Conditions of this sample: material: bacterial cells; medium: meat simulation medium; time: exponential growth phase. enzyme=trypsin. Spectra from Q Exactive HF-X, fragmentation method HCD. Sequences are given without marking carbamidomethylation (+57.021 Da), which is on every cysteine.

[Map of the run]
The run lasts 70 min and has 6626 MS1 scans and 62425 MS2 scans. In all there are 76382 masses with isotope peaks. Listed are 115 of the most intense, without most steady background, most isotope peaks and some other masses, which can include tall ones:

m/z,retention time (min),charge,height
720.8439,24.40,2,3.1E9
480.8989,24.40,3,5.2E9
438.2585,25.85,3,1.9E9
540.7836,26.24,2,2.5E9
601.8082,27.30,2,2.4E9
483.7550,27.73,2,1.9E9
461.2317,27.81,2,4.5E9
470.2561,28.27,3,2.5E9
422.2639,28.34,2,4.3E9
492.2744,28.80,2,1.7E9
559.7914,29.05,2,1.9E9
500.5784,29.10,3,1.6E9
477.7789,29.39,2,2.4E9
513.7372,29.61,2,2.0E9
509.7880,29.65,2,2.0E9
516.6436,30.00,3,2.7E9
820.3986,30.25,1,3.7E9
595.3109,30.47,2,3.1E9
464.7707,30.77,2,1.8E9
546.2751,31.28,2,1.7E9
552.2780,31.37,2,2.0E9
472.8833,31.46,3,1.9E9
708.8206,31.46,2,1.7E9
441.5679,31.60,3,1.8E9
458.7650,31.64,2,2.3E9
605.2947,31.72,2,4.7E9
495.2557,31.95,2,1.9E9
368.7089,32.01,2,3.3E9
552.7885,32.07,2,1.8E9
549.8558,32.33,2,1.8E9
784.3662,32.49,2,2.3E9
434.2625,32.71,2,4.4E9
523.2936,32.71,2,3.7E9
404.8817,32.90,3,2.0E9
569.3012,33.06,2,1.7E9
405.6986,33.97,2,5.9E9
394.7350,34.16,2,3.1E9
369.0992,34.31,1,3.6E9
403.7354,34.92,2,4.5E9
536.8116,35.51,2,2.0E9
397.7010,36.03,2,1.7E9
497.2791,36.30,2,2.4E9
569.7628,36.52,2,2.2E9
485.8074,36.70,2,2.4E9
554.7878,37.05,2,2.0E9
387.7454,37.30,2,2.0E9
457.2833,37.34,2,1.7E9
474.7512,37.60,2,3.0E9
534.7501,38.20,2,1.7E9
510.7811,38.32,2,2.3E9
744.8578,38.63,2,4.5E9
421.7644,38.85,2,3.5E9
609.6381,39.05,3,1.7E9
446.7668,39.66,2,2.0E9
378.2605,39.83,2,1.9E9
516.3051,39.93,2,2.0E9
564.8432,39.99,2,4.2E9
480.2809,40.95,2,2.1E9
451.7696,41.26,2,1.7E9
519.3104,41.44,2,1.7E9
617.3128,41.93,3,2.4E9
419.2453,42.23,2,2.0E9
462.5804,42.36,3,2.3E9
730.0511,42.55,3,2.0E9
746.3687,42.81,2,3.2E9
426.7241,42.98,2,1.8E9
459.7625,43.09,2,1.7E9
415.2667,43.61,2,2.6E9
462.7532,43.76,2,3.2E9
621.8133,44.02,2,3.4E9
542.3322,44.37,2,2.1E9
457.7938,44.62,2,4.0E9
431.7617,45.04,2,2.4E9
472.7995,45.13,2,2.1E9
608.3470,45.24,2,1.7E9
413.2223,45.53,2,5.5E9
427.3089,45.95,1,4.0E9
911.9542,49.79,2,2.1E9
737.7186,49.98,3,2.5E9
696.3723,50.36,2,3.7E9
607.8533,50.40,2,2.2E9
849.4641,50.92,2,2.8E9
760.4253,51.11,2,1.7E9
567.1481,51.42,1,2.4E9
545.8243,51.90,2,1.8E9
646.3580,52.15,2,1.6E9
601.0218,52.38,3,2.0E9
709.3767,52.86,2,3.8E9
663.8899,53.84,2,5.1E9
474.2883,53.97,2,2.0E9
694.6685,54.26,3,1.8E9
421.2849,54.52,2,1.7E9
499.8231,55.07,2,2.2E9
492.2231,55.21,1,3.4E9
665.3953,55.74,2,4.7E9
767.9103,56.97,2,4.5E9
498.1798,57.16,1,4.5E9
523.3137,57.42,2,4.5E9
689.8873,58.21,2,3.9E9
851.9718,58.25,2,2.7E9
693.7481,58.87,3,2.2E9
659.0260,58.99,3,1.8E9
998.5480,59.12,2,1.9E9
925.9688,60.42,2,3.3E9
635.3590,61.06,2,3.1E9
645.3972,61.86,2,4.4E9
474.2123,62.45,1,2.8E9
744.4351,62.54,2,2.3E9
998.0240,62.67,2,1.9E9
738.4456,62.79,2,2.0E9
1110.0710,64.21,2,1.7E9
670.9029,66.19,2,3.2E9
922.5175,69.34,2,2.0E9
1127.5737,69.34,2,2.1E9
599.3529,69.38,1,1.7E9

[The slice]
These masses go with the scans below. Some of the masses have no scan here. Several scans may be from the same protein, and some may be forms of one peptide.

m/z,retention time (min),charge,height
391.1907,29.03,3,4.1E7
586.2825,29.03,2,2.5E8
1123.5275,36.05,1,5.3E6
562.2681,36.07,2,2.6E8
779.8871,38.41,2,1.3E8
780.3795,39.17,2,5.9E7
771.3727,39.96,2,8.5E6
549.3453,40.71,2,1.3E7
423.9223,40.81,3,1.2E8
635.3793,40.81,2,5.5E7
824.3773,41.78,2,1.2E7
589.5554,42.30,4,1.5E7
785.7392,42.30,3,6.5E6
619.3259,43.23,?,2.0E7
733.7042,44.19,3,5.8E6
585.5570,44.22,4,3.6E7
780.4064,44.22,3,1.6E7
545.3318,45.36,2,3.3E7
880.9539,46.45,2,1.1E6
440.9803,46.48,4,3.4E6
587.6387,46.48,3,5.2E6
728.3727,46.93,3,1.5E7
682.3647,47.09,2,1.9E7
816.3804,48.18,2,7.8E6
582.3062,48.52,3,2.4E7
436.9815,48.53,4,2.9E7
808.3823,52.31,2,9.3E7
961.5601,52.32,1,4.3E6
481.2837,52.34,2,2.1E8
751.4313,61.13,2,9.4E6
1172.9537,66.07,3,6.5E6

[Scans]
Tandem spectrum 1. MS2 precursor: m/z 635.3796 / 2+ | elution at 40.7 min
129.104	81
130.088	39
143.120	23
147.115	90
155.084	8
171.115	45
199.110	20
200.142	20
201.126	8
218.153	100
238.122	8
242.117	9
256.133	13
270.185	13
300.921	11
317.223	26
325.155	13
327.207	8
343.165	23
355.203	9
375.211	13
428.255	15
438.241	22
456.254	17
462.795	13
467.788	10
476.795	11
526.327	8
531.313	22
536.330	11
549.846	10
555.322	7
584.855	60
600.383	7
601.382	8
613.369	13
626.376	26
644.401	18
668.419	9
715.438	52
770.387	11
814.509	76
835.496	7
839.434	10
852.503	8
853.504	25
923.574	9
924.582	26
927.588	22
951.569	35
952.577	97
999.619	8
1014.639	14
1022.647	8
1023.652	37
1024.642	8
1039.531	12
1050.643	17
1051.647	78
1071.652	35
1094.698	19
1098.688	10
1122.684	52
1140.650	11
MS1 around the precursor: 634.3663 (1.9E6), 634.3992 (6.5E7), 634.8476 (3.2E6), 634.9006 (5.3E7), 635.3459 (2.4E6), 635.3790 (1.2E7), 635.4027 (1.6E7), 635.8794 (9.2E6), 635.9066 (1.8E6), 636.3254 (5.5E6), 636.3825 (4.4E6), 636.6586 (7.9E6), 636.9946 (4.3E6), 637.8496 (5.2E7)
Interpreted peaks:
  129.104 y_1-H2O
  130.088 y_1-NH3
  147.115 y_1
  155.084 internal PG
  171.115 a_2
  199.110 b_2
  201.126 internal SI
  238.122 b_3-H2O
  242.117 internal PGS
  256.133 b_3
  325.155 b_4-H2O
  343.165 b_4
  355.203 internal PGSI
  375.211 y_3
  428.255 a_5
  438.241 b_5-H2O
  456.254 b_5
  531.313 y_4
  536.330 y_10++
  555.322 b_6
  584.855 y_11++
  626.376 p-H2O++
  644.401 y_5
  715.438 y_6
  814.509 y_7
  927.588 y_8
  1071.652 y_10
What it could be:
  TPGSIVAIRPMK (confidence 99%)

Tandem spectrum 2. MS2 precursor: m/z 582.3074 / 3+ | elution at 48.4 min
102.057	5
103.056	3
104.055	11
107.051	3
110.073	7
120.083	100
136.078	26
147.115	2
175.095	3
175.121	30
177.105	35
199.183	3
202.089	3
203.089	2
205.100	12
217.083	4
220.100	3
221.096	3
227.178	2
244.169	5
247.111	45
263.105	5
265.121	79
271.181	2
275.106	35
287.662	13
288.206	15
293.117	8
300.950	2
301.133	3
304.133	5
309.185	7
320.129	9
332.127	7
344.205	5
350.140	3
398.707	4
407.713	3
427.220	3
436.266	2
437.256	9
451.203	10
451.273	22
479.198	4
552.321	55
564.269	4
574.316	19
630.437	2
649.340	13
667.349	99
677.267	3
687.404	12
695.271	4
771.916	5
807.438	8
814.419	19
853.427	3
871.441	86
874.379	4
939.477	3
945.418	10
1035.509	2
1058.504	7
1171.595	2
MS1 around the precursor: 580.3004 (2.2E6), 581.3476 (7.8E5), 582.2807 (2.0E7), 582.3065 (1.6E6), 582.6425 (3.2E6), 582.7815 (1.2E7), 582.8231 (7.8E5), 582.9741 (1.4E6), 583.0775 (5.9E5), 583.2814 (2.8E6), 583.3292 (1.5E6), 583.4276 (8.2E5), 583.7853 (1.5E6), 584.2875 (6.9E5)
Interpreted peaks:
  104.055 M immonium
  110.073 H immonium
  136.078 Y immonium
  175.095 a_2
  175.121 y_1
  203.089 b_2
  287.662 y_4++
  344.205 y_5++
  436.266 y_7++
  437.256 y_3
  574.316 y_4
  687.404 y_5
  771.916 y_13++
  807.438 y_14++
  874.379 b_8
  945.418 b_9
  1058.504 b_10
  1171.595 b_11
What it could be:
  MAGDRLDDAIIHYVR (confidence 99%)
Likely interfering peptide: EYGFDTYIR (2+), giving y_2 288.206, b_2 293.117, b_3 350.140, y_3 451.273, y_4 552.321, y_5 667.349, y_6 814.419, y_7 871.441

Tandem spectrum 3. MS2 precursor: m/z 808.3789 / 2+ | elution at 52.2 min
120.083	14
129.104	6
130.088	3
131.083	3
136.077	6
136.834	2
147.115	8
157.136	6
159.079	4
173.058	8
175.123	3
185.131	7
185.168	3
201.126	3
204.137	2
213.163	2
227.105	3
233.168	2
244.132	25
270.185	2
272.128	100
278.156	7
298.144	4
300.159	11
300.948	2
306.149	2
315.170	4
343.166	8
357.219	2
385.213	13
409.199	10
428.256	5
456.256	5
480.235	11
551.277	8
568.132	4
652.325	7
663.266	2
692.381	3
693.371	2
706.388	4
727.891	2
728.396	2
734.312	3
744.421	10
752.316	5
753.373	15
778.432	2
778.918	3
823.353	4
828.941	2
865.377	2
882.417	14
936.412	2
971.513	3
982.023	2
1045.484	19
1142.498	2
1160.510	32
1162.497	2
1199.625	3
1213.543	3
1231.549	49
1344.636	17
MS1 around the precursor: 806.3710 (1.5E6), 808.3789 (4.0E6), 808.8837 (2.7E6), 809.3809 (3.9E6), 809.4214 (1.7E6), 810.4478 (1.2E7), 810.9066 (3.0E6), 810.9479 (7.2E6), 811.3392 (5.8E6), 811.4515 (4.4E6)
Interpreted peaks:
  129.104 y_1-H2O
  130.088 y_1-NH3
  136.077 Y immonium
  147.115 y_1
  157.136 internal IA-CO
  173.058 b_2
  185.131 internal IA
  185.168 internal VI-CO
  213.163 internal VI
  244.132 a_3
  270.185 internal GVI
  272.128 b_3
  278.156 y_2
  300.159 internal IAD
  357.219 a_4
  385.213 b_4
  409.199 y_3
  428.256 a_5
  456.256 b_5
  480.235 y_4
  551.277 y_5
  652.325 y_6
  753.373 y_7
  882.417 y_8
  1045.484 y_9
  1142.498 y_10-H2O
  1160.510 y_10
  1213.543 y_11-H2O
  1231.549 y_11
  1344.636 y_12
What it could be:
  DGVIADYETTAAMMK (confidence 99%)

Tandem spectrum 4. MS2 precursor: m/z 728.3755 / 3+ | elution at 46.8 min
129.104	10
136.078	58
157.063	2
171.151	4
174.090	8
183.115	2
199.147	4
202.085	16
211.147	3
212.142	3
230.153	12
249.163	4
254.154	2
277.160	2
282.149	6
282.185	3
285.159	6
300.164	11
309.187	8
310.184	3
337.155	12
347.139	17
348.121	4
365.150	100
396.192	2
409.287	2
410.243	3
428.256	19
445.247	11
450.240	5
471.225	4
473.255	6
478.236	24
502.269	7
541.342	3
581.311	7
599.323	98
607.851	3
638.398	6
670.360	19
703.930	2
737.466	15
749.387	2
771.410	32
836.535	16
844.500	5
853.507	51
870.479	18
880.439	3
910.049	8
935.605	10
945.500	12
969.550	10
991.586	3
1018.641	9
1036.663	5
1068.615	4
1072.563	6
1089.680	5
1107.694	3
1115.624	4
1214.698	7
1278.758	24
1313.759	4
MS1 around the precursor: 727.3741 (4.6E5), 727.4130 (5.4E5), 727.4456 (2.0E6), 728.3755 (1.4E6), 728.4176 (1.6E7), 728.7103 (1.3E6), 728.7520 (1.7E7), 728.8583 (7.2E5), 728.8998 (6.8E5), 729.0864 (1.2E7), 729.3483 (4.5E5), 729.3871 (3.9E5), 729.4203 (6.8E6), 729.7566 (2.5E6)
Interpreted peaks:
  136.078 Y immonium
  157.063 b_2-H2O
  473.255 y_9++
  749.387 b_7
  880.439 b_8
  945.500 y_9
What it could be:
  SSSKPYVMVCVPSGVTEVEK (confidence 60%)

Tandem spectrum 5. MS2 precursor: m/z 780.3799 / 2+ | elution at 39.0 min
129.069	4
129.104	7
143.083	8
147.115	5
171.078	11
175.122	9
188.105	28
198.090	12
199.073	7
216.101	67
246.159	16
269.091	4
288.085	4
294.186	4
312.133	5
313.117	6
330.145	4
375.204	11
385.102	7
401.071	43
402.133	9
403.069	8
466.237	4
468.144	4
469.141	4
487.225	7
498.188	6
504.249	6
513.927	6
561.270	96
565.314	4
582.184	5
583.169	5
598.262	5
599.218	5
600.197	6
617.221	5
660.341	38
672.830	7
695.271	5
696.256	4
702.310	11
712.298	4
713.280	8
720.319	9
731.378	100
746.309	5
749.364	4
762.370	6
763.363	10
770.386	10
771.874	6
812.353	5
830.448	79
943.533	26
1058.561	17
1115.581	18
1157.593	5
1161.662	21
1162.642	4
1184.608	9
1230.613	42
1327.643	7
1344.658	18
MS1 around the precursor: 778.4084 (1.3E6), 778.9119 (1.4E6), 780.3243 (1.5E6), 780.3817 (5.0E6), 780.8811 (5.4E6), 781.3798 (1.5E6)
Interpreted peaks:
  175.122 y_1
  188.105 a_2
  198.090 b_2-H2O
  199.073 b_2-NH3
  216.101 b_2
  246.159 y_2
  288.085 internal N[Deamidated]GD
  312.133 b_3-H2O
  313.117 b_3-NH3
  330.145 b_3
  375.204 y_3
  402.133 internal NN[Deamidated]GD
  487.225 y_4-NH3
  504.249 y_4
  561.270 y_5
  599.218 b_6-H2O
  600.197 b_6-NH3
  617.221 b_6
  660.341 y_6
  672.830 y_13++
  712.298 b_7-H2O
  713.280 b_7-NH3
  731.378 y_7
  812.353 b_8-NH3
  830.448 y_8
  943.533 y_9
  1058.561 y_10
  1115.581 y_11
  1230.613 y_12
  1344.658 y_13
What it could be:
  NTNN[Deamidated]GDIVAVGEEAR (confidence 99%)

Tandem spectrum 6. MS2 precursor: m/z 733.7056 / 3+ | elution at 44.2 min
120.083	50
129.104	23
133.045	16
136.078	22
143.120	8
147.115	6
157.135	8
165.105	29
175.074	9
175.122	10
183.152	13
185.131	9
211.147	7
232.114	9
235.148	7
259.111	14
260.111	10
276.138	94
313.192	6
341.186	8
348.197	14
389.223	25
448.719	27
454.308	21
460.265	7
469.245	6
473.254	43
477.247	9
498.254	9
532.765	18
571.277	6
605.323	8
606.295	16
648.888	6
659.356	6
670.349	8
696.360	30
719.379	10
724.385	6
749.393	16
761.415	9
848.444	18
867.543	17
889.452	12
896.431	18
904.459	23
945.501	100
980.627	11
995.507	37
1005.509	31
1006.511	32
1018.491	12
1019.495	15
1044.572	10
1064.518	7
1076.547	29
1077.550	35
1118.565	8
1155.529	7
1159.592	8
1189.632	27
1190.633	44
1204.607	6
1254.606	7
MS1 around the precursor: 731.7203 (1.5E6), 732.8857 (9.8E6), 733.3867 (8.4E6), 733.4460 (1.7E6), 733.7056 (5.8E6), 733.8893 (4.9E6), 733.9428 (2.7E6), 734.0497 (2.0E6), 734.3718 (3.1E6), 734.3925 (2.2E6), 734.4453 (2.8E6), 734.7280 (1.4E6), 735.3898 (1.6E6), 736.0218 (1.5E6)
Interpreted peaks:
  129.104 y_1-H2O
  133.045 C(cam) immonium
  136.078 Y immonium
  147.115 y_1
  175.074 b_2
  313.192 internal SKP
  341.186 internal VPSG
  389.223 internal KPY
  448.719 b_8++
  469.245 b_5-H2O
  473.254 y_9++
  498.254 b_9++
  571.277 internal PSGVTE
  605.323 y_5
  749.393 b_7
  761.415 y_7
  848.444 y_8
  896.431 b_8
  945.501 y_9
  995.507 b_9
  1018.491 b_19-NH3++
  1044.572 y_10
  1155.529 b_10
  1204.607 y_11
  1254.606 b_11
What it could be:
  SSSKPYVM[Oxidation]VCVPSGVTEVEK (confidence 99%)

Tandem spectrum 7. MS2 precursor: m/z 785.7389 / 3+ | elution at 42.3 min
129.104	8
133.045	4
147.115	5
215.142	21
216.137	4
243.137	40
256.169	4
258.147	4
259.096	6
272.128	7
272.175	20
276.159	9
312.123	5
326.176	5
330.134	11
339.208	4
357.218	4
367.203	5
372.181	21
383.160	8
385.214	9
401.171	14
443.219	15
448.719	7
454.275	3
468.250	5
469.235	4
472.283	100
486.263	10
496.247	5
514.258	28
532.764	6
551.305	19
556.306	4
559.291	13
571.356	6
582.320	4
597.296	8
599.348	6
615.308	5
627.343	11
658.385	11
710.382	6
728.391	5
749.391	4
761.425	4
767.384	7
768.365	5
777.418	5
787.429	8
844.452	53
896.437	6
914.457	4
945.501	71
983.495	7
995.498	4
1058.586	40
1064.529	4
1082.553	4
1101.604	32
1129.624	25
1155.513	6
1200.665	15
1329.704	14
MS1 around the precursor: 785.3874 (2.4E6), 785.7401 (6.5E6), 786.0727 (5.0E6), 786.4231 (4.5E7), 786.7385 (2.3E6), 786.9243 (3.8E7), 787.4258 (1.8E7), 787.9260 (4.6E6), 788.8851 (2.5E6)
Against scan 6, this peptide measures about 156.10 Da heavier. Shared peaks include that scan's b_7, b_8, b_8++ and b_9. Shifted by that mass, divided by the ion's charge: scan 6's y_5 to 761.425 (y_6 here), y_9 to 1101.604 (y_10 here), y_9++ to 551.305 (y_10++ here), y_10 to 1200.665 (y_11 here).
Interpreted peaks:
  133.045 C(cam) immonium
  448.719 b_8++
  551.305 y_10++
  749.391 b_7
  761.425 y_6
  896.437 b_8
  983.495 y_17++
  995.498 b_9
  1082.553 y_19-NH3++
  1101.604 y_10
  1200.665 y_11
What it could be:
  SSSKPYVM[Oxidation]VCVPSGVTEVEKR (confidence 90%)

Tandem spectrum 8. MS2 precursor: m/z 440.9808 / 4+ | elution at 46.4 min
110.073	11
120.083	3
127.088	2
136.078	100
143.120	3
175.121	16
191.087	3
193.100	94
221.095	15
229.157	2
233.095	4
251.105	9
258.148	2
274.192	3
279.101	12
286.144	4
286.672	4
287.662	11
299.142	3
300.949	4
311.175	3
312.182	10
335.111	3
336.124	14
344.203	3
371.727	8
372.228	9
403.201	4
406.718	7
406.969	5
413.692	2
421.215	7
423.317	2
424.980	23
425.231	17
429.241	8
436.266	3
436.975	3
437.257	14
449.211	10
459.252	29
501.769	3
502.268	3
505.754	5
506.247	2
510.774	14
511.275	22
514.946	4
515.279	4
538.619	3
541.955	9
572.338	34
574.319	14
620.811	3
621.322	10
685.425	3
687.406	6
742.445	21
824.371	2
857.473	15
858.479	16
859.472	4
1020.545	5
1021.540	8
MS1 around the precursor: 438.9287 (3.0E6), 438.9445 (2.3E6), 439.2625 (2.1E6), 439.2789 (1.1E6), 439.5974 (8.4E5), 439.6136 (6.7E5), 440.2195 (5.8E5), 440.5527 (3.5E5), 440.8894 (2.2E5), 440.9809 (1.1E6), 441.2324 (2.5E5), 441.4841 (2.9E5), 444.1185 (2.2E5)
Compared with scan 2, this peptide measures about 15.99 Da heavier. Recurring here: scan 2's y_1, y_3, y_4, y_4++, y_5, y_5++ and y_7++.
Interpreted peaks:
  110.073 H immonium
  136.078 Y immonium
  175.121 y_1
  191.087 a_2
  274.192 y_2
  287.662 y_4++
  344.203 y_5++
  424.980 p-CH4SO++++
  425.231 p-CH4SO++++ iso1
  436.266 y_7++
  437.257 y_3
  514.946 y_13+++
  515.279 y_13+++ iso1
  538.619 y_14+++
  574.319 y_4
  687.406 y_5
What it could be:
  M[Oxidation]AGDRLDDAIIHYVR (confidence 99%)

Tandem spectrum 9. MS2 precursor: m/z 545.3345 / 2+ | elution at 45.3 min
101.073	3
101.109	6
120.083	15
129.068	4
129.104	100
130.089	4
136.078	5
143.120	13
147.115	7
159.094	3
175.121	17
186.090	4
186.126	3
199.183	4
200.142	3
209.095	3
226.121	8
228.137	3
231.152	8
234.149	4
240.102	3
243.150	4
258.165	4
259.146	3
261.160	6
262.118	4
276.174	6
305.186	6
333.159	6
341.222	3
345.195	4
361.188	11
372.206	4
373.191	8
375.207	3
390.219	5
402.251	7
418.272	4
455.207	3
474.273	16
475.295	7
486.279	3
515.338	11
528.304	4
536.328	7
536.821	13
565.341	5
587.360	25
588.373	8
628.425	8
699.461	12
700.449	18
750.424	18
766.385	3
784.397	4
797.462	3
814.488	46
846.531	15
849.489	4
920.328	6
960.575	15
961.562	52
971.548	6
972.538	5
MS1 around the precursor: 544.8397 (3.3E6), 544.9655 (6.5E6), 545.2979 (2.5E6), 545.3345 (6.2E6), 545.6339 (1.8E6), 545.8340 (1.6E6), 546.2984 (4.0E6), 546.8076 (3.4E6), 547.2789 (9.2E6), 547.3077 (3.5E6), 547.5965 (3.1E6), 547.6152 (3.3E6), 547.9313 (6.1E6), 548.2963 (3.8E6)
Interpreted peaks:
  101.109 a_1
  120.083 F immonium
  175.121 y_1
  243.150 b_4-H2O++
  258.165 b_2-H2O
  259.146 b_2-NH3
  276.174 b_2
  341.222 internal NLL
  361.188 y_3
  372.206 b_3-H2O
  373.191 b_3-NH3
  375.207 internal FNL
  390.219 b_3
  474.273 y_4
  486.279 b_4-NH3
  536.328 p-H2O++
  536.821 p-NH3++
  587.360 y_5
  700.449 y_6
  797.462 y_7-NH3
  814.488 y_7
  961.562 y_8
What it could be:
  KFNLLIGER (confidence 99%)

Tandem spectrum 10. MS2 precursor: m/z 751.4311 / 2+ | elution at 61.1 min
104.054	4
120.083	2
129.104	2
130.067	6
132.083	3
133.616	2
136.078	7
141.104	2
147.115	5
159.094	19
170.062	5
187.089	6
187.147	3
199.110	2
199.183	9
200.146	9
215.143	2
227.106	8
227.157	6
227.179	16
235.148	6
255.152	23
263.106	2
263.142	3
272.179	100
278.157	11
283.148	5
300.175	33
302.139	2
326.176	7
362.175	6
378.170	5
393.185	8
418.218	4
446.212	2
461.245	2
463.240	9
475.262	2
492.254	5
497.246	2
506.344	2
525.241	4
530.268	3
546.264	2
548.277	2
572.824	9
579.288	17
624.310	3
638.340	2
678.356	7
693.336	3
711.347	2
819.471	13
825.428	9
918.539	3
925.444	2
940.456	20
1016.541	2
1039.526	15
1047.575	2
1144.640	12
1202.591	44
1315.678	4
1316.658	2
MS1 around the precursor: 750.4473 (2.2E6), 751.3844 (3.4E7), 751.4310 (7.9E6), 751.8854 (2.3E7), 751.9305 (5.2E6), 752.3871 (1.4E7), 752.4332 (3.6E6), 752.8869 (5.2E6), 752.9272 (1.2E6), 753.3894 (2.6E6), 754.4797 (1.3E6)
Interpreted peaks:
  104.054 M immonium
  120.083 F immonium
  129.104 y_1-H2O
  147.115 y_1
  199.183 a_2
  227.179 b_2
  506.344 y_4
  572.824 y_10++
  638.340 y_11++
  819.471 y_7
  918.539 y_8
  1144.640 y_10
What it could be:
  LLMPEVPTDVFIK (confidence 99%)
Likely interfering peptide: WIYVDFVSVDMK (2+), giving y_2 278.157, b_2 300.175, y_3 393.185, b_3 463.240, y_4 492.254, y_5 579.288, y_6 678.356, y_7 825.428, y_8 940.456, y_9 1039.526, y_10 1202.591, y_11 1315.678

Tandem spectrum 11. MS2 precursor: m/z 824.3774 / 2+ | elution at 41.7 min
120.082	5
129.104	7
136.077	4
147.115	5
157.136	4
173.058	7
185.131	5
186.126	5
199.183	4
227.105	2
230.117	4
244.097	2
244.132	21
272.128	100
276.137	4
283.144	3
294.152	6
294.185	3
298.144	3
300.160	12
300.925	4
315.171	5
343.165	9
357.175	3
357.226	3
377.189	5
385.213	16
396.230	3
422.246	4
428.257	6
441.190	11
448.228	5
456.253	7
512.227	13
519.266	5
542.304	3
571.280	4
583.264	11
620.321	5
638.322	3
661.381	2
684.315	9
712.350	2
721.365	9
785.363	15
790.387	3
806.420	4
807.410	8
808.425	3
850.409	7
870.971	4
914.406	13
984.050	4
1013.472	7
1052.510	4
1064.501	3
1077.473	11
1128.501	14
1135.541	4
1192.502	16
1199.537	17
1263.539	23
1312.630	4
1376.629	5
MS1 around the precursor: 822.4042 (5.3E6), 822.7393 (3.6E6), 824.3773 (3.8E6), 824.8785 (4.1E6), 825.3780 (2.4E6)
Compared with scan 3, this peptide measures about 32.00 Da heavier. Recurring here: that scan's b_2, b_3, b_4, b_5 and y_1. Shifted by that mass: that scan's y_3 to 441.190, y_4 to 512.227, y_5 to 583.264, y_6 to 684.315, y_7 to 785.363.
Interpreted peaks:
  129.104 y_1-H2O
  136.077 Y immonium
  147.115 y_1
  157.136 internal IA-CO
  173.058 b_2
  185.131 internal IA
  244.132 a_3
  272.128 b_3
  294.152 y_2
  300.160 internal IAD
  377.189 y_3-CH4SO
  385.213 b_4
  428.257 a_5
  441.190 y_3
  448.228 y_4-CH4SO
  456.253 b_5
  512.227 y_4
  519.266 y_5-CH4SO
  571.280 b_6
  583.264 y_5
  684.315 y_6
  721.365 y_7-CH4SO
  785.363 y_7
  850.409 y_8-CH4SO
  914.406 y_8
  1013.472 y_9-CH4SO
  1077.473 y_9
  1128.501 y_10-CH4SO
  1192.502 y_10
  1199.537 y_11-CH4SO
  1263.539 y_11
  1312.630 y_12-CH4SO
  1376.629 y_12
What it could be:
  DGVIADYETTAAM[Oxidation]M[Oxidation]K (confidence 99%)

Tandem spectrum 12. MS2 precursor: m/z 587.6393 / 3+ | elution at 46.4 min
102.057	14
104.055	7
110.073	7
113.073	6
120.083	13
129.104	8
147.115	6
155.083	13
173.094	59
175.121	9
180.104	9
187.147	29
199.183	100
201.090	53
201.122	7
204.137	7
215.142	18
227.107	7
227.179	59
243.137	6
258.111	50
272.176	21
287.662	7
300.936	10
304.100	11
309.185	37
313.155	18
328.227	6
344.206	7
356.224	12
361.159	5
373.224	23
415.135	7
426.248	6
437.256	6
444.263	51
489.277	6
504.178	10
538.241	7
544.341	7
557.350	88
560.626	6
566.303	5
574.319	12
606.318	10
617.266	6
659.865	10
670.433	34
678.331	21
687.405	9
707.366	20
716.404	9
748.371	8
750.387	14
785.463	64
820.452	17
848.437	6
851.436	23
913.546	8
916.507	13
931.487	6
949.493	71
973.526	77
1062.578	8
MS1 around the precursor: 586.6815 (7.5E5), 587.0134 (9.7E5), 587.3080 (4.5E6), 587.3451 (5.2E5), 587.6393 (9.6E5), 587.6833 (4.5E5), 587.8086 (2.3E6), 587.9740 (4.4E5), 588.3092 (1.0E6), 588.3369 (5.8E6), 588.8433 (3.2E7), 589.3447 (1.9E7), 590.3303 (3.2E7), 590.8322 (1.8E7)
The same neutral mass as scan 8, at another charge and at about the same time. Recurring here: scan 8's y_1, y_3, y_4, y_4++, y_5 and y_5++.
Interpreted peaks:
  104.055 M immonium
  110.073 H immonium
  155.083 b_2-CH4SO
  175.121 y_1
  287.662 y_4++
  344.206 y_5++
  437.256 y_3
  566.303 p-CH4SO+++
  574.319 y_4
  687.405 y_5
What it could be:
  M[Oxidation]AGDRLDDAIIHYVR (confidence 90%)
Likely interfering peptide: AEGMDILATPR (2+), giving b_2 201.090, b_3 258.111, y_2 272.176, y_3 373.224, y_4 444.263, y_5 557.350, b_6 617.266, y_6 670.433, y_7 785.463, y_8 916.507, y_9 973.526

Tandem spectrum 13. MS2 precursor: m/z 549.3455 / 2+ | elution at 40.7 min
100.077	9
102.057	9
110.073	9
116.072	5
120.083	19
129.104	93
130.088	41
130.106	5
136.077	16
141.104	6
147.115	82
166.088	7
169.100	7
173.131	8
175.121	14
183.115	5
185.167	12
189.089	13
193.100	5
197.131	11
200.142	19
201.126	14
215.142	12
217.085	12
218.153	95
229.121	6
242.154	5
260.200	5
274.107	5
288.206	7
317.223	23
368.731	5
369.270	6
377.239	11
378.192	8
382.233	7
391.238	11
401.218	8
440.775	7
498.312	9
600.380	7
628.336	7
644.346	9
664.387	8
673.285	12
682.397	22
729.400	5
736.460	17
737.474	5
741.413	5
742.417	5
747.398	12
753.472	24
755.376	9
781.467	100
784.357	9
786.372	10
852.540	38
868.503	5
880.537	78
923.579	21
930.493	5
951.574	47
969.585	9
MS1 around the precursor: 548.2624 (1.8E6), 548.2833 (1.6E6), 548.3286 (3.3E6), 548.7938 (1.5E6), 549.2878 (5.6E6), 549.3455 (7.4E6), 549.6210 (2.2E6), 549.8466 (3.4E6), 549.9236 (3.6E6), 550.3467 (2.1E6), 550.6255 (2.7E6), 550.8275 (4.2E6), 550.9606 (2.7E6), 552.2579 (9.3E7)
Interpreted peaks:
  102.057 E immonium
  129.104 y_1-H2O
  130.088 y_1-NH3
  130.106 y_1-H2O iso1
  147.115 y_1
  185.167 a_2
  200.142 y_2-H2O
  201.126 y_2-NH3
  218.153 y_2
  317.223 y_3
  369.270 b_3
  382.233 b_7-H2O++
  391.238 b_7++
  440.775 b_8++
  498.312 b_4
  600.380 y_6
  664.387 b_6-H2O
  682.397 b_6
  753.472 a_7
  781.467 b_7
  852.540 a_8
  868.503 y_8-NH3
  880.537 b_8
  923.579 a_9
  951.574 b_9
What it could be:
  VLREPSVVAK (confidence 99%)

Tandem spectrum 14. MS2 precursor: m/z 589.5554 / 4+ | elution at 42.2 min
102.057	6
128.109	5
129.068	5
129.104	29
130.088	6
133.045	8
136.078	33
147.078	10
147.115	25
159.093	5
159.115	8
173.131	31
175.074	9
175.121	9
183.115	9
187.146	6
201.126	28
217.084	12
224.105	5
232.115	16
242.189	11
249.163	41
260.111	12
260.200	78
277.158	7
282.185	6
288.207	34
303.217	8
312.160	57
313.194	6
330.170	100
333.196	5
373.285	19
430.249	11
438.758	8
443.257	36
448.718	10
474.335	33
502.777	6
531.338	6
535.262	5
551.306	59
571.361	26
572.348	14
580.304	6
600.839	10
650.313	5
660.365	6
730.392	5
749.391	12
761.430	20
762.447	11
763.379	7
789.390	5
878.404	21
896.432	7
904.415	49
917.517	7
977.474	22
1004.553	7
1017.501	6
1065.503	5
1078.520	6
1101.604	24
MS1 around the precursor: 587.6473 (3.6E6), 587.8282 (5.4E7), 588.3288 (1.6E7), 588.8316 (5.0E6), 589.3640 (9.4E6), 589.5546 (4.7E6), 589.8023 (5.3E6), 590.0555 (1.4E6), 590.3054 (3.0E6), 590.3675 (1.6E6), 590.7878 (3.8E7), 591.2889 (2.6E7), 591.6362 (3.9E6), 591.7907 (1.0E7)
Same neutral mass as scan 7, at another charge and at about the same time. Shared peaks include scan 7's b_7, b_8, b_8++, y_6, y_10 and y_10++.
Interpreted peaks:
  102.057 E immonium
  133.045 C(cam) immonium
  136.078 Y immonium
  147.078 a_2
  175.074 b_2
  175.121 y_1
  303.217 y_2
  312.160 internal VTE-H2O
  330.170 internal VTE
  448.718 b_8++
  502.777 y_9++
  531.338 y_4
  551.306 y_10++
  600.839 y_11++
  730.392 y_13++
  749.391 b_7
  761.430 y_6
  789.390 b_15-NH3++
  896.432 b_8
  917.517 y_8
  1004.553 y_9
  1101.604 y_10
What it could be:
  SSSKPYVM[Oxidation]VCVPSGVTEVEKR (confidence 99%)

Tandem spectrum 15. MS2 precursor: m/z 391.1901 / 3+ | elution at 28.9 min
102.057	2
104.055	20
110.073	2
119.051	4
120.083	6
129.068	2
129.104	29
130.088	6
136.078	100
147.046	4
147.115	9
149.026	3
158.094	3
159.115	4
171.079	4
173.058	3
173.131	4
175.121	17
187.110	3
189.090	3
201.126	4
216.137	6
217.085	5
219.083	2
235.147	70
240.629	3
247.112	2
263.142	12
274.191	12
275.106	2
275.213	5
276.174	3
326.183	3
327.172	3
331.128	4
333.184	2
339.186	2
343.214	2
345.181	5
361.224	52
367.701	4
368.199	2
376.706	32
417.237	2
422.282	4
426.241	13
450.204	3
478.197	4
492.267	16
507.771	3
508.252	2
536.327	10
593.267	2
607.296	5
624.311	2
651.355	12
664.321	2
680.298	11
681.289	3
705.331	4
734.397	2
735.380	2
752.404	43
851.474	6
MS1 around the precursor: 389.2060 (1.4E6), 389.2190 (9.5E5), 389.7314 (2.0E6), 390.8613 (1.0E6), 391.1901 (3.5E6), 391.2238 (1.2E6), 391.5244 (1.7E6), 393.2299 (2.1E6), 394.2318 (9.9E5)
Interpreted peaks:
  102.057 E immonium
  104.055 M immonium
  136.078 Y immonium
  158.094 y_1-NH3
  159.115 internal SV-CO
  173.058 internal GD
  175.121 y_1
  187.110 internal SV
  216.137 b_2
  219.083 internal MS
  274.191 y_2
  327.172 b_3-H2O
  343.214 y_3-H2O
  345.181 b_3
  361.224 y_3
  492.267 y_4
  508.252 b_4
  607.296 y_5
  664.321 y_6
  680.298 b_6
What it could be:
  SKEYGDMSVR (confidence 99%)

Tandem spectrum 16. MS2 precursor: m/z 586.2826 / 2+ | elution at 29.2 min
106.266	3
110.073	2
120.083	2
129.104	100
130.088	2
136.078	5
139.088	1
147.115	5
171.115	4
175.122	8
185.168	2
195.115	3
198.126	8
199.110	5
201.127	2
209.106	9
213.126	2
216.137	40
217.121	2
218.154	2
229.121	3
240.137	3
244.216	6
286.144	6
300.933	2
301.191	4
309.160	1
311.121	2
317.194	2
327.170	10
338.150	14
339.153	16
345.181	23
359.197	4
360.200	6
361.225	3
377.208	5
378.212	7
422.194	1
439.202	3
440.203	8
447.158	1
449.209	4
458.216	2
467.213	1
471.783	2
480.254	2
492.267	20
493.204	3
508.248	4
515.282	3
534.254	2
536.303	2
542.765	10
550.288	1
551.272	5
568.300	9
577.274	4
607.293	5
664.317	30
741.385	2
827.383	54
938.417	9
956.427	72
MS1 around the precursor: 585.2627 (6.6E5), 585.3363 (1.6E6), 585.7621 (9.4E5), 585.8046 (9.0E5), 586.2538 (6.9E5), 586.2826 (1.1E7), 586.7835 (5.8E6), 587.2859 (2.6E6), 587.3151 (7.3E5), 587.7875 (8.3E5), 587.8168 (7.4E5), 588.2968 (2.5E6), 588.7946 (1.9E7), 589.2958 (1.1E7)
Same neutral mass as scan 15, at another charge and at about the same time. Recurring here: scan 15's b_2, b_3, b_4, y_1, y_3, y_4, y_5 and y_6.
Interpreted peaks:
  136.078 Y immonium
  175.122 y_1
  198.126 b_2-H2O
  199.110 b_2-NH3
  216.137 b_2
  327.170 b_3-H2O
  345.181 b_3
  361.225 y_3
  480.254 a_4
  492.267 y_4
  508.248 b_4
  534.254 y_9-NH3++
  542.765 y_9++
  577.274 p-H2O++
  607.293 y_5
  664.317 y_6
  827.383 y_7
  938.417 y_8-H2O
  956.427 y_8
What it could be:
  SKEYGDMSVR (confidence 99%)

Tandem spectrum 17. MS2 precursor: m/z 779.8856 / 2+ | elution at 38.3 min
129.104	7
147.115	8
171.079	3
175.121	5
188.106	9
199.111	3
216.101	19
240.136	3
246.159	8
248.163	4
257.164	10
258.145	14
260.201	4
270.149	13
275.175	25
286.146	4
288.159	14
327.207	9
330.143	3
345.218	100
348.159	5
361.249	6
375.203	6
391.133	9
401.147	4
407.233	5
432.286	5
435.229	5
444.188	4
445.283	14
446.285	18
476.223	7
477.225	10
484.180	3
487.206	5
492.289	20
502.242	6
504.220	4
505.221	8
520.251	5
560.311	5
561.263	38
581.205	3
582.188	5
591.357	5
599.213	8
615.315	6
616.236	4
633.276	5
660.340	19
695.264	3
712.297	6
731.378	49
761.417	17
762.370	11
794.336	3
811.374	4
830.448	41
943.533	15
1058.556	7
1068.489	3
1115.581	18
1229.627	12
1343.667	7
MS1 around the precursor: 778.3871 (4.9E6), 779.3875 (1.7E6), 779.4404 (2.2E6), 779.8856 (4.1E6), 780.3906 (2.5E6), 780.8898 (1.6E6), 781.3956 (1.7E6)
Against scan 5, this peptide measures about 0.99 Da lighter. Recurring here: scan 5's y_3, y_5, y_6, y_7, y_8, y_9, y_10 and y_11. Shifted by that mass: scan 5's b_6 to 616.236, y_12 to 1229.627, y_13 to 1343.667.
Interpreted peaks:
  175.121 y_1
  188.106 a_2
  216.101 b_2
  246.159 y_2
  327.207 internal VAVG
  330.143 b_3
  375.203 y_3
  401.147 internal NNGD
  444.188 b_4
  484.180 b_5-NH3
  561.263 y_5
  599.213 b_6-NH3
  615.315 y_12++
  616.236 b_6
  660.340 y_6
  712.297 b_7-NH3
  731.378 y_7
  811.374 b_8-NH3
  830.448 y_8
  943.533 y_9
  1058.556 y_10
  1115.581 y_11
  1229.627 y_12
  1343.667 y_13
What it could be:
  NTNNGDIVAVGEEAR (confidence 99%)

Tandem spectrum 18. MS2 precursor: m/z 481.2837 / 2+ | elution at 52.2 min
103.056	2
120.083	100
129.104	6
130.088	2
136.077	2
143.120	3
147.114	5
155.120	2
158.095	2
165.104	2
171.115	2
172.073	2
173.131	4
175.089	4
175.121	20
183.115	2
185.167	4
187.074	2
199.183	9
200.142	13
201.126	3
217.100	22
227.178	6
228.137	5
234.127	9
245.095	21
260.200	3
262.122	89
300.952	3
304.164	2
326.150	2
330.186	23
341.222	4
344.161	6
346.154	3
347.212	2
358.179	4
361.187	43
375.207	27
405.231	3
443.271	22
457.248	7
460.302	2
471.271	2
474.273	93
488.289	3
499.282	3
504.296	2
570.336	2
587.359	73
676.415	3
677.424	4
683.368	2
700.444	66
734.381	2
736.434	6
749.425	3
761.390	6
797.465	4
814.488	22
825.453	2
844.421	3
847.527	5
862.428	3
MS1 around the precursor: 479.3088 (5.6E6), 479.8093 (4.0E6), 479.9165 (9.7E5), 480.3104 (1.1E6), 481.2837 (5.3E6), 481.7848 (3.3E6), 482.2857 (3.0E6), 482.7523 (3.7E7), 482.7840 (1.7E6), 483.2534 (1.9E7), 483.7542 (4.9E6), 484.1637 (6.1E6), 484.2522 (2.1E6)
Compared with scan 9, this peptide measures about 128.10 Da lighter. Shared peaks include that scan's y_1, y_3, y_4, y_5, y_6 and y_7. Moved by the same mass: scan 9's b_3 to 262.122 (b_2 here).
Interpreted peaks:
  120.083 F immonium
  143.120 internal IG-CO
  158.095 y_1-NH3
  171.115 internal IG
  175.121 y_1
  187.074 internal GE
  199.183 internal LL-CO
  200.142 internal NL-CO
  227.178 internal LL
  228.137 internal NL
  234.127 a_2
  245.095 b_2-NH3
  262.122 b_2
  304.164 y_2
  341.222 internal NLL
  344.161 y_3-NH3
  347.212 a_3
  358.179 b_3-NH3
  361.187 y_3
  375.207 b_3
  457.248 y_4-NH3
  474.273 y_4
  488.289 b_4
  570.336 y_5-NH3
  587.359 y_5
  700.444 y_6
  797.465 y_7-NH3
  814.488 y_7
What it could be:
  FNLLIGER (confidence 99%)

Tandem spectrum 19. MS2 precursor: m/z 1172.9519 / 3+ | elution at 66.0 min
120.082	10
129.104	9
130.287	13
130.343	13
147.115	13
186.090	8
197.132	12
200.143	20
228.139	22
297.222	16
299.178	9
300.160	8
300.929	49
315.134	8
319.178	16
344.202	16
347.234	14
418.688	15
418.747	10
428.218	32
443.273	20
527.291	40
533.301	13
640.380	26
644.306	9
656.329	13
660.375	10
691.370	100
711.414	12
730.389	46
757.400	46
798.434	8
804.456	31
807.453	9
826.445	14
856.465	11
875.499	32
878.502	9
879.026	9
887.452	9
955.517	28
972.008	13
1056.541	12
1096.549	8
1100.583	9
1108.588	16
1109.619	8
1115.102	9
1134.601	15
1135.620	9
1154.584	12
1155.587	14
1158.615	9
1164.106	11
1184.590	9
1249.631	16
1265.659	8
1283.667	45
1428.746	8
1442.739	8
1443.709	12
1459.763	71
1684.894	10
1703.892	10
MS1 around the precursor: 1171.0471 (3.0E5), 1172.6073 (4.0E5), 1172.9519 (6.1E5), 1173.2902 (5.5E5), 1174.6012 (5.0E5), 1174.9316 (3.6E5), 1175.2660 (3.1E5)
Interpreted peaks:
  120.082 F immonium
  129.104 y_1-H2O
  147.115 y_1
  200.143 a_2
  228.139 b_2
  300.160 internal IAD
  315.134 internal ANE
  344.202 internal PVF
  347.234 y_3
  443.273 internal VPVF
  533.301 y_5
  691.370 y_7
  730.389 y_14++
  804.456 y_8
  875.499 y_9
  887.452 y_17++
  1108.588 y_21++
  1134.601 y_11
  1249.631 y_12
  1442.739 y_14-NH3
  1459.763 y_14
What it could be:
  NLSEVIADETQVPVFVANEPLDCVAIGTGESLK at M+2 (confidence 85%)

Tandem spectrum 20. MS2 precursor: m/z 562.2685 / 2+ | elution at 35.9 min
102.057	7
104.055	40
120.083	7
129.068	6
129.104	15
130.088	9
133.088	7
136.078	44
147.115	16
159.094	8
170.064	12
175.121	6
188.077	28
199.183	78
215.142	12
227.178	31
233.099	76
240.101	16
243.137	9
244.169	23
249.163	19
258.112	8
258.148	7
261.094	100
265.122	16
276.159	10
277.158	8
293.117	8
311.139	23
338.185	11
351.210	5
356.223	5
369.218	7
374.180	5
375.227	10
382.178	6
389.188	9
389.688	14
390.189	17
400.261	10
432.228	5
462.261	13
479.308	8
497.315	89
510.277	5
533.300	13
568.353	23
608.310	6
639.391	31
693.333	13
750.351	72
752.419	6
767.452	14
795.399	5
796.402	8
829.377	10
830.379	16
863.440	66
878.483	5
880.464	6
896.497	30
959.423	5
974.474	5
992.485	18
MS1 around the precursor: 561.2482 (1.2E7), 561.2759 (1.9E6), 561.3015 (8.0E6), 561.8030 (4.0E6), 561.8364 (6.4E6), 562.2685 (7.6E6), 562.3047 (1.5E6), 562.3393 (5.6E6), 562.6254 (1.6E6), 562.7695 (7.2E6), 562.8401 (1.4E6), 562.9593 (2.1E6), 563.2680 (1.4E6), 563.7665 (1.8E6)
Interpreted peaks:
  102.057 E immonium
  104.055 M immonium
  129.104 y_1-H2O
  130.088 y_1-NH3
  147.115 y_1
  233.099 a_2
  258.148 y_2-H2O
  261.094 b_2
  276.159 y_2
  374.180 b_3
  375.227 y_3
  432.228 y_8++
  462.261 y_4
  533.300 y_5
  693.333 y_6
  750.351 y_7
  863.440 y_8
  974.474 y_9-H2O
  992.485 y_9
What it could be:
  MEIGCASVEK (confidence 99%)
Likely interfering peptide: LIEQAAPPGVK (2+), giving b_2 227.178, b_3 356.223, y_4 400.261, y_5 497.315, y_6 568.353, y_7 639.391, y_8 767.452, y_9 896.497

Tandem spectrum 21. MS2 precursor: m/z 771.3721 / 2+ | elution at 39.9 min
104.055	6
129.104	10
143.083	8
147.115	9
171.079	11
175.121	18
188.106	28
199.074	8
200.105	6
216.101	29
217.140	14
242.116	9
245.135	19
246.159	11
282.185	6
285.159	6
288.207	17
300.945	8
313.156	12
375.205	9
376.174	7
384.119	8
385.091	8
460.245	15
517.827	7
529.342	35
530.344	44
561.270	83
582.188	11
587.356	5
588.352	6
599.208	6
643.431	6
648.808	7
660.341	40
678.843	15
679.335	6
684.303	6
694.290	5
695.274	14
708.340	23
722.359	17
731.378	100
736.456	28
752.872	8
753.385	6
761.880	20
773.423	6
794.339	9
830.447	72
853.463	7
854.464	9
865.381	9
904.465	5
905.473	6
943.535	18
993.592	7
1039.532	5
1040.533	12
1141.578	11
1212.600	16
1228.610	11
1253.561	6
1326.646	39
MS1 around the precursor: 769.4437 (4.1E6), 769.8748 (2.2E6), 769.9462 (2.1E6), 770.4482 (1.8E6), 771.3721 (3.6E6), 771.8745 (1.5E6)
Relative to scan 17, the neutral mass is about 17.03 Da lighter. Recurring here: scan 17's y_1, y_2, y_3, y_5, y_6, y_7, y_8 and y_9. Moved by the same mass: that scan's b_6 to 599.208, y_12 to 1212.600, y_13 to 1326.646.
Interpreted peaks:
  175.121 y_1
  188.106 a_2
  199.074 b_2-NH3
  216.101 b_2
  246.159 y_2
  375.205 y_3
  384.119 internal NN[Ammonia-loss]GD
  561.270 y_5
  582.188 b_6-NH3
  599.208 b_6
  660.341 y_6
  694.290 b_7-H2O
  695.274 b_7-NH3
  731.378 y_7
  794.339 b_8-NH3
  830.447 y_8
  865.381 b_9-NH3
  943.535 y_9
  1212.600 y_12
  1326.646 y_13
What it could be:
  NTNN[Ammonia-loss]GDIVAVGEEAR (confidence 65%)
  NTN[Ammonia-loss]NGDIVAVGEEAR (confidence 10%)

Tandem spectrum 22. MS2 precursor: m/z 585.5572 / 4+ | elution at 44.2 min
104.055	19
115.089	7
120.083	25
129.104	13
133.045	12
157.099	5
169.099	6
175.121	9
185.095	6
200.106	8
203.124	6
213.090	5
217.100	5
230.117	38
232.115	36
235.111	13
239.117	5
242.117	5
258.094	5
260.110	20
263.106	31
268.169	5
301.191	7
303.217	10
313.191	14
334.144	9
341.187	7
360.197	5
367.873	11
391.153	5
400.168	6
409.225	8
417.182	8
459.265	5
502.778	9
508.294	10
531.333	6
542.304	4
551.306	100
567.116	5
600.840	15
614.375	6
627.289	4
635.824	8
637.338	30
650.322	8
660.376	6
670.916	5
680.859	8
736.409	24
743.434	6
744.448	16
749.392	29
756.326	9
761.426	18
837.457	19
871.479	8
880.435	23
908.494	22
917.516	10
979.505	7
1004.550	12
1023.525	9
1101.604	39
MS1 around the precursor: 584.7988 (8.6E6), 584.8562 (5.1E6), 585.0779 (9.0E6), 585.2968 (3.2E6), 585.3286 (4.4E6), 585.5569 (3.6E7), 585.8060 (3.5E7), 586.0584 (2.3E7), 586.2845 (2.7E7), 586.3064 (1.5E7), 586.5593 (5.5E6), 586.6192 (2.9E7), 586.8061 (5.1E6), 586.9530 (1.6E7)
Against scan 14, the neutral mass is about 15.99 Da lighter. Recurring here: scan 14's y_4, y_6, y_8, y_9, y_9++, y_10, y_10++ and y_11++. Moved by the same mass: that scan's b_8 to 880.435.
Interpreted peaks:
  104.055 M immonium
  129.104 internal GV-CO
  133.045 C(cam) immonium
  157.099 internal GV
  175.121 y_1
  185.095 internal PS
  232.115 internal VC-CO
  242.117 internal PSG
  260.110 internal VC
  303.217 y_2
  313.191 internal SKP
  341.187 internal VPSG
  360.197 internal PYV
  367.873 y_10+++
  391.153 internal MVC
  459.265 y_8++
  502.778 y_9++
  531.333 y_4
  542.304 y_10-H2O++
  551.306 y_10++
  600.840 y_11++
  650.322 b_6
  660.376 y_5
  680.859 y_12++
  749.392 b_7
  761.426 y_6
  880.435 b_8
  917.516 y_8
  979.505 b_9
  1004.550 y_9
  1101.604 y_10
What it could be:
  SSSKPYVMVCVPSGVTEVEKR (confidence 99%)
Likely interfering peptide: FDATVEVAYR (2+), giving b_2 263.106, b_3 334.144, y_3 409.225, y_4 508.294, y_5 637.338, y_6 736.409, y_7 837.457, y_8 908.494, y_9 1023.525

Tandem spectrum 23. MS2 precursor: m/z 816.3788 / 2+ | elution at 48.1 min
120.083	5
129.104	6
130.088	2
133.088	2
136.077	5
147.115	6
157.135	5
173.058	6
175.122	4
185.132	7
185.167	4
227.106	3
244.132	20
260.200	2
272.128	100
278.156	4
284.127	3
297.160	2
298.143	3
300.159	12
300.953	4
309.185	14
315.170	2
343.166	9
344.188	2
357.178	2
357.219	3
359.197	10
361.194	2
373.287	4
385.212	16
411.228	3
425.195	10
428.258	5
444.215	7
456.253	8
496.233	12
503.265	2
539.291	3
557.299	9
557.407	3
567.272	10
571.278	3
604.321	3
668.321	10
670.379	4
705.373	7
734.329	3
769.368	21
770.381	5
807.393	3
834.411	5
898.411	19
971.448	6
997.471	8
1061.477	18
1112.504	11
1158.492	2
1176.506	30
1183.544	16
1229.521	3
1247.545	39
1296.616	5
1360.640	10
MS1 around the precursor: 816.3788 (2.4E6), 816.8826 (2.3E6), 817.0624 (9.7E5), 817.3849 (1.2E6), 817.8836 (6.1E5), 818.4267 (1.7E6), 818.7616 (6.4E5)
Against scan 11, this peptide measures about 16.00 Da lighter. Shared peaks include scan 11's b_2, b_3, b_4, b_5, b_6 and y_1. Shifted by that mass: scan 11's y_2 to 278.156, y_3 to 425.195, y_4 to 496.233, y_5 to 567.272, y_6 to 668.321.
Interpreted peaks:
  129.104 y_1-H2O
  130.088 y_1-NH3
  136.077 Y immonium
  147.115 y_1
  157.135 internal IA-CO
  173.058 b_2
  185.132 internal IA
  244.132 a_3
  272.128 b_3
  278.156 y_2
  300.159 internal IAD
  357.219 a_4
  361.194 y_3-CH4SO
  385.212 b_4
  425.195 y_3
  428.258 a_5
  456.253 b_5
  496.233 y_4
  567.272 y_5
  571.278 b_6
  604.321 y_6-CH4SO
  668.321 y_6
  705.373 y_7-CH4SO
  769.368 y_7
  834.411 y_8-CH4SO
  898.411 y_8
  1061.477 y_9
  1112.504 y_10-CH4SO
  1158.492 y_10-H2O
  1176.506 y_10
  1183.544 y_11-CH4SO
  1229.521 y_11-H2O
  1247.545 y_11
  1360.640 y_12
What it could be:
  DGVIADYETTAAM[Oxidation]MK (confidence 95%)

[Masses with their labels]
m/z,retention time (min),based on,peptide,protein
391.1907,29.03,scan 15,SKEYGDMSVR,mreB
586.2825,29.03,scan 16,SKEYGDMSVR,mreB
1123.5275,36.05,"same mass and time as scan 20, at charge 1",MEIGCASVEK,mreB
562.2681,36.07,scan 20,MEIGCASVEK,mreB
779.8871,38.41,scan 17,NTNNGDIVAVGEEAR,mreB
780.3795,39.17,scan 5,NTNN[Deamidated]GDIVAVGEEAR,mreB
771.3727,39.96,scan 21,NTNN[Ammonia-loss]GDIVAVGEEAR (uncertain),"mreB, if the peptide is right"
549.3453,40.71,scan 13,VLREPSVVAK,mreB
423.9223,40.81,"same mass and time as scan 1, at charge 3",TPGSIVAIRPMK,mreB
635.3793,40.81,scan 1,TPGSIVAIRPMK,mreB
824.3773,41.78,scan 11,DGVIADYETTAAM[Oxidation]M[Oxidation]K,mreB
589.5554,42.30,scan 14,SSSKPYVM[Oxidation]VCVPSGVTEVEKR,mreB
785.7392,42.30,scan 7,SSSKPYVM[Oxidation]VCVPSGVTEVEKR,mreB
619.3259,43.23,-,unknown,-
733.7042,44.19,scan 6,SSSKPYVM[Oxidation]VCVPSGVTEVEK,mreB
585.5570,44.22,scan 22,SSSKPYVMVCVPSGVTEVEKR,mreB
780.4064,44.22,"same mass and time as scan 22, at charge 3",SSSKPYVMVCVPSGVTEVEKR,mreB
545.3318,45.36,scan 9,KFNLLIGER,mreB
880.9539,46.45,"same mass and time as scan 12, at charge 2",M[Oxidation]AGDRLDDAIIHYVR,mreB
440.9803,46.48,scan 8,M[Oxidation]AGDRLDDAIIHYVR,mreB
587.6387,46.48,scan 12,M[Oxidation]AGDRLDDAIIHYVR,mreB
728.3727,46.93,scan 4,SSSKPYVMVCVPSGVTEVEK (uncertain),"mreB, if the peptide is right"
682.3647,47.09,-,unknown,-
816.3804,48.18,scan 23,DGVIADYETTAAM[Oxidation]MK,mreB
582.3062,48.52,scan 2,MAGDRLDDAIIHYVR,mreB
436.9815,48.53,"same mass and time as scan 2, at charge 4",MAGDRLDDAIIHYVR,mreB
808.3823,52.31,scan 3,DGVIADYETTAAMMK,mreB
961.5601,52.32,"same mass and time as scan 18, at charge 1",FNLLIGER,mreB
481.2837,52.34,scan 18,FNLLIGER,mreB
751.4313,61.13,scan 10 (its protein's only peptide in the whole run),LLMPEVPTDVFIK,Branched-chain-amino-acid aminotransferase (A0AAW9KBE7) (rests on one peptide)
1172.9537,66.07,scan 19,NLSEVIADETQVPVFVANEPLDCVAIGTGESLK at M+2,a variant or close relative of mreB

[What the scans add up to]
- Scans 1, 2, 3, 5, 6, 7, 8, 9, 11, 12, 13, 14, 15, 16, 17, 18, 19, 20, 22 and 23: 12 peptides of Cell shape-determining protein MreB (mreB, A0AAW9JX55) or of its close relatives. Scans 4 and 21 may belong here too.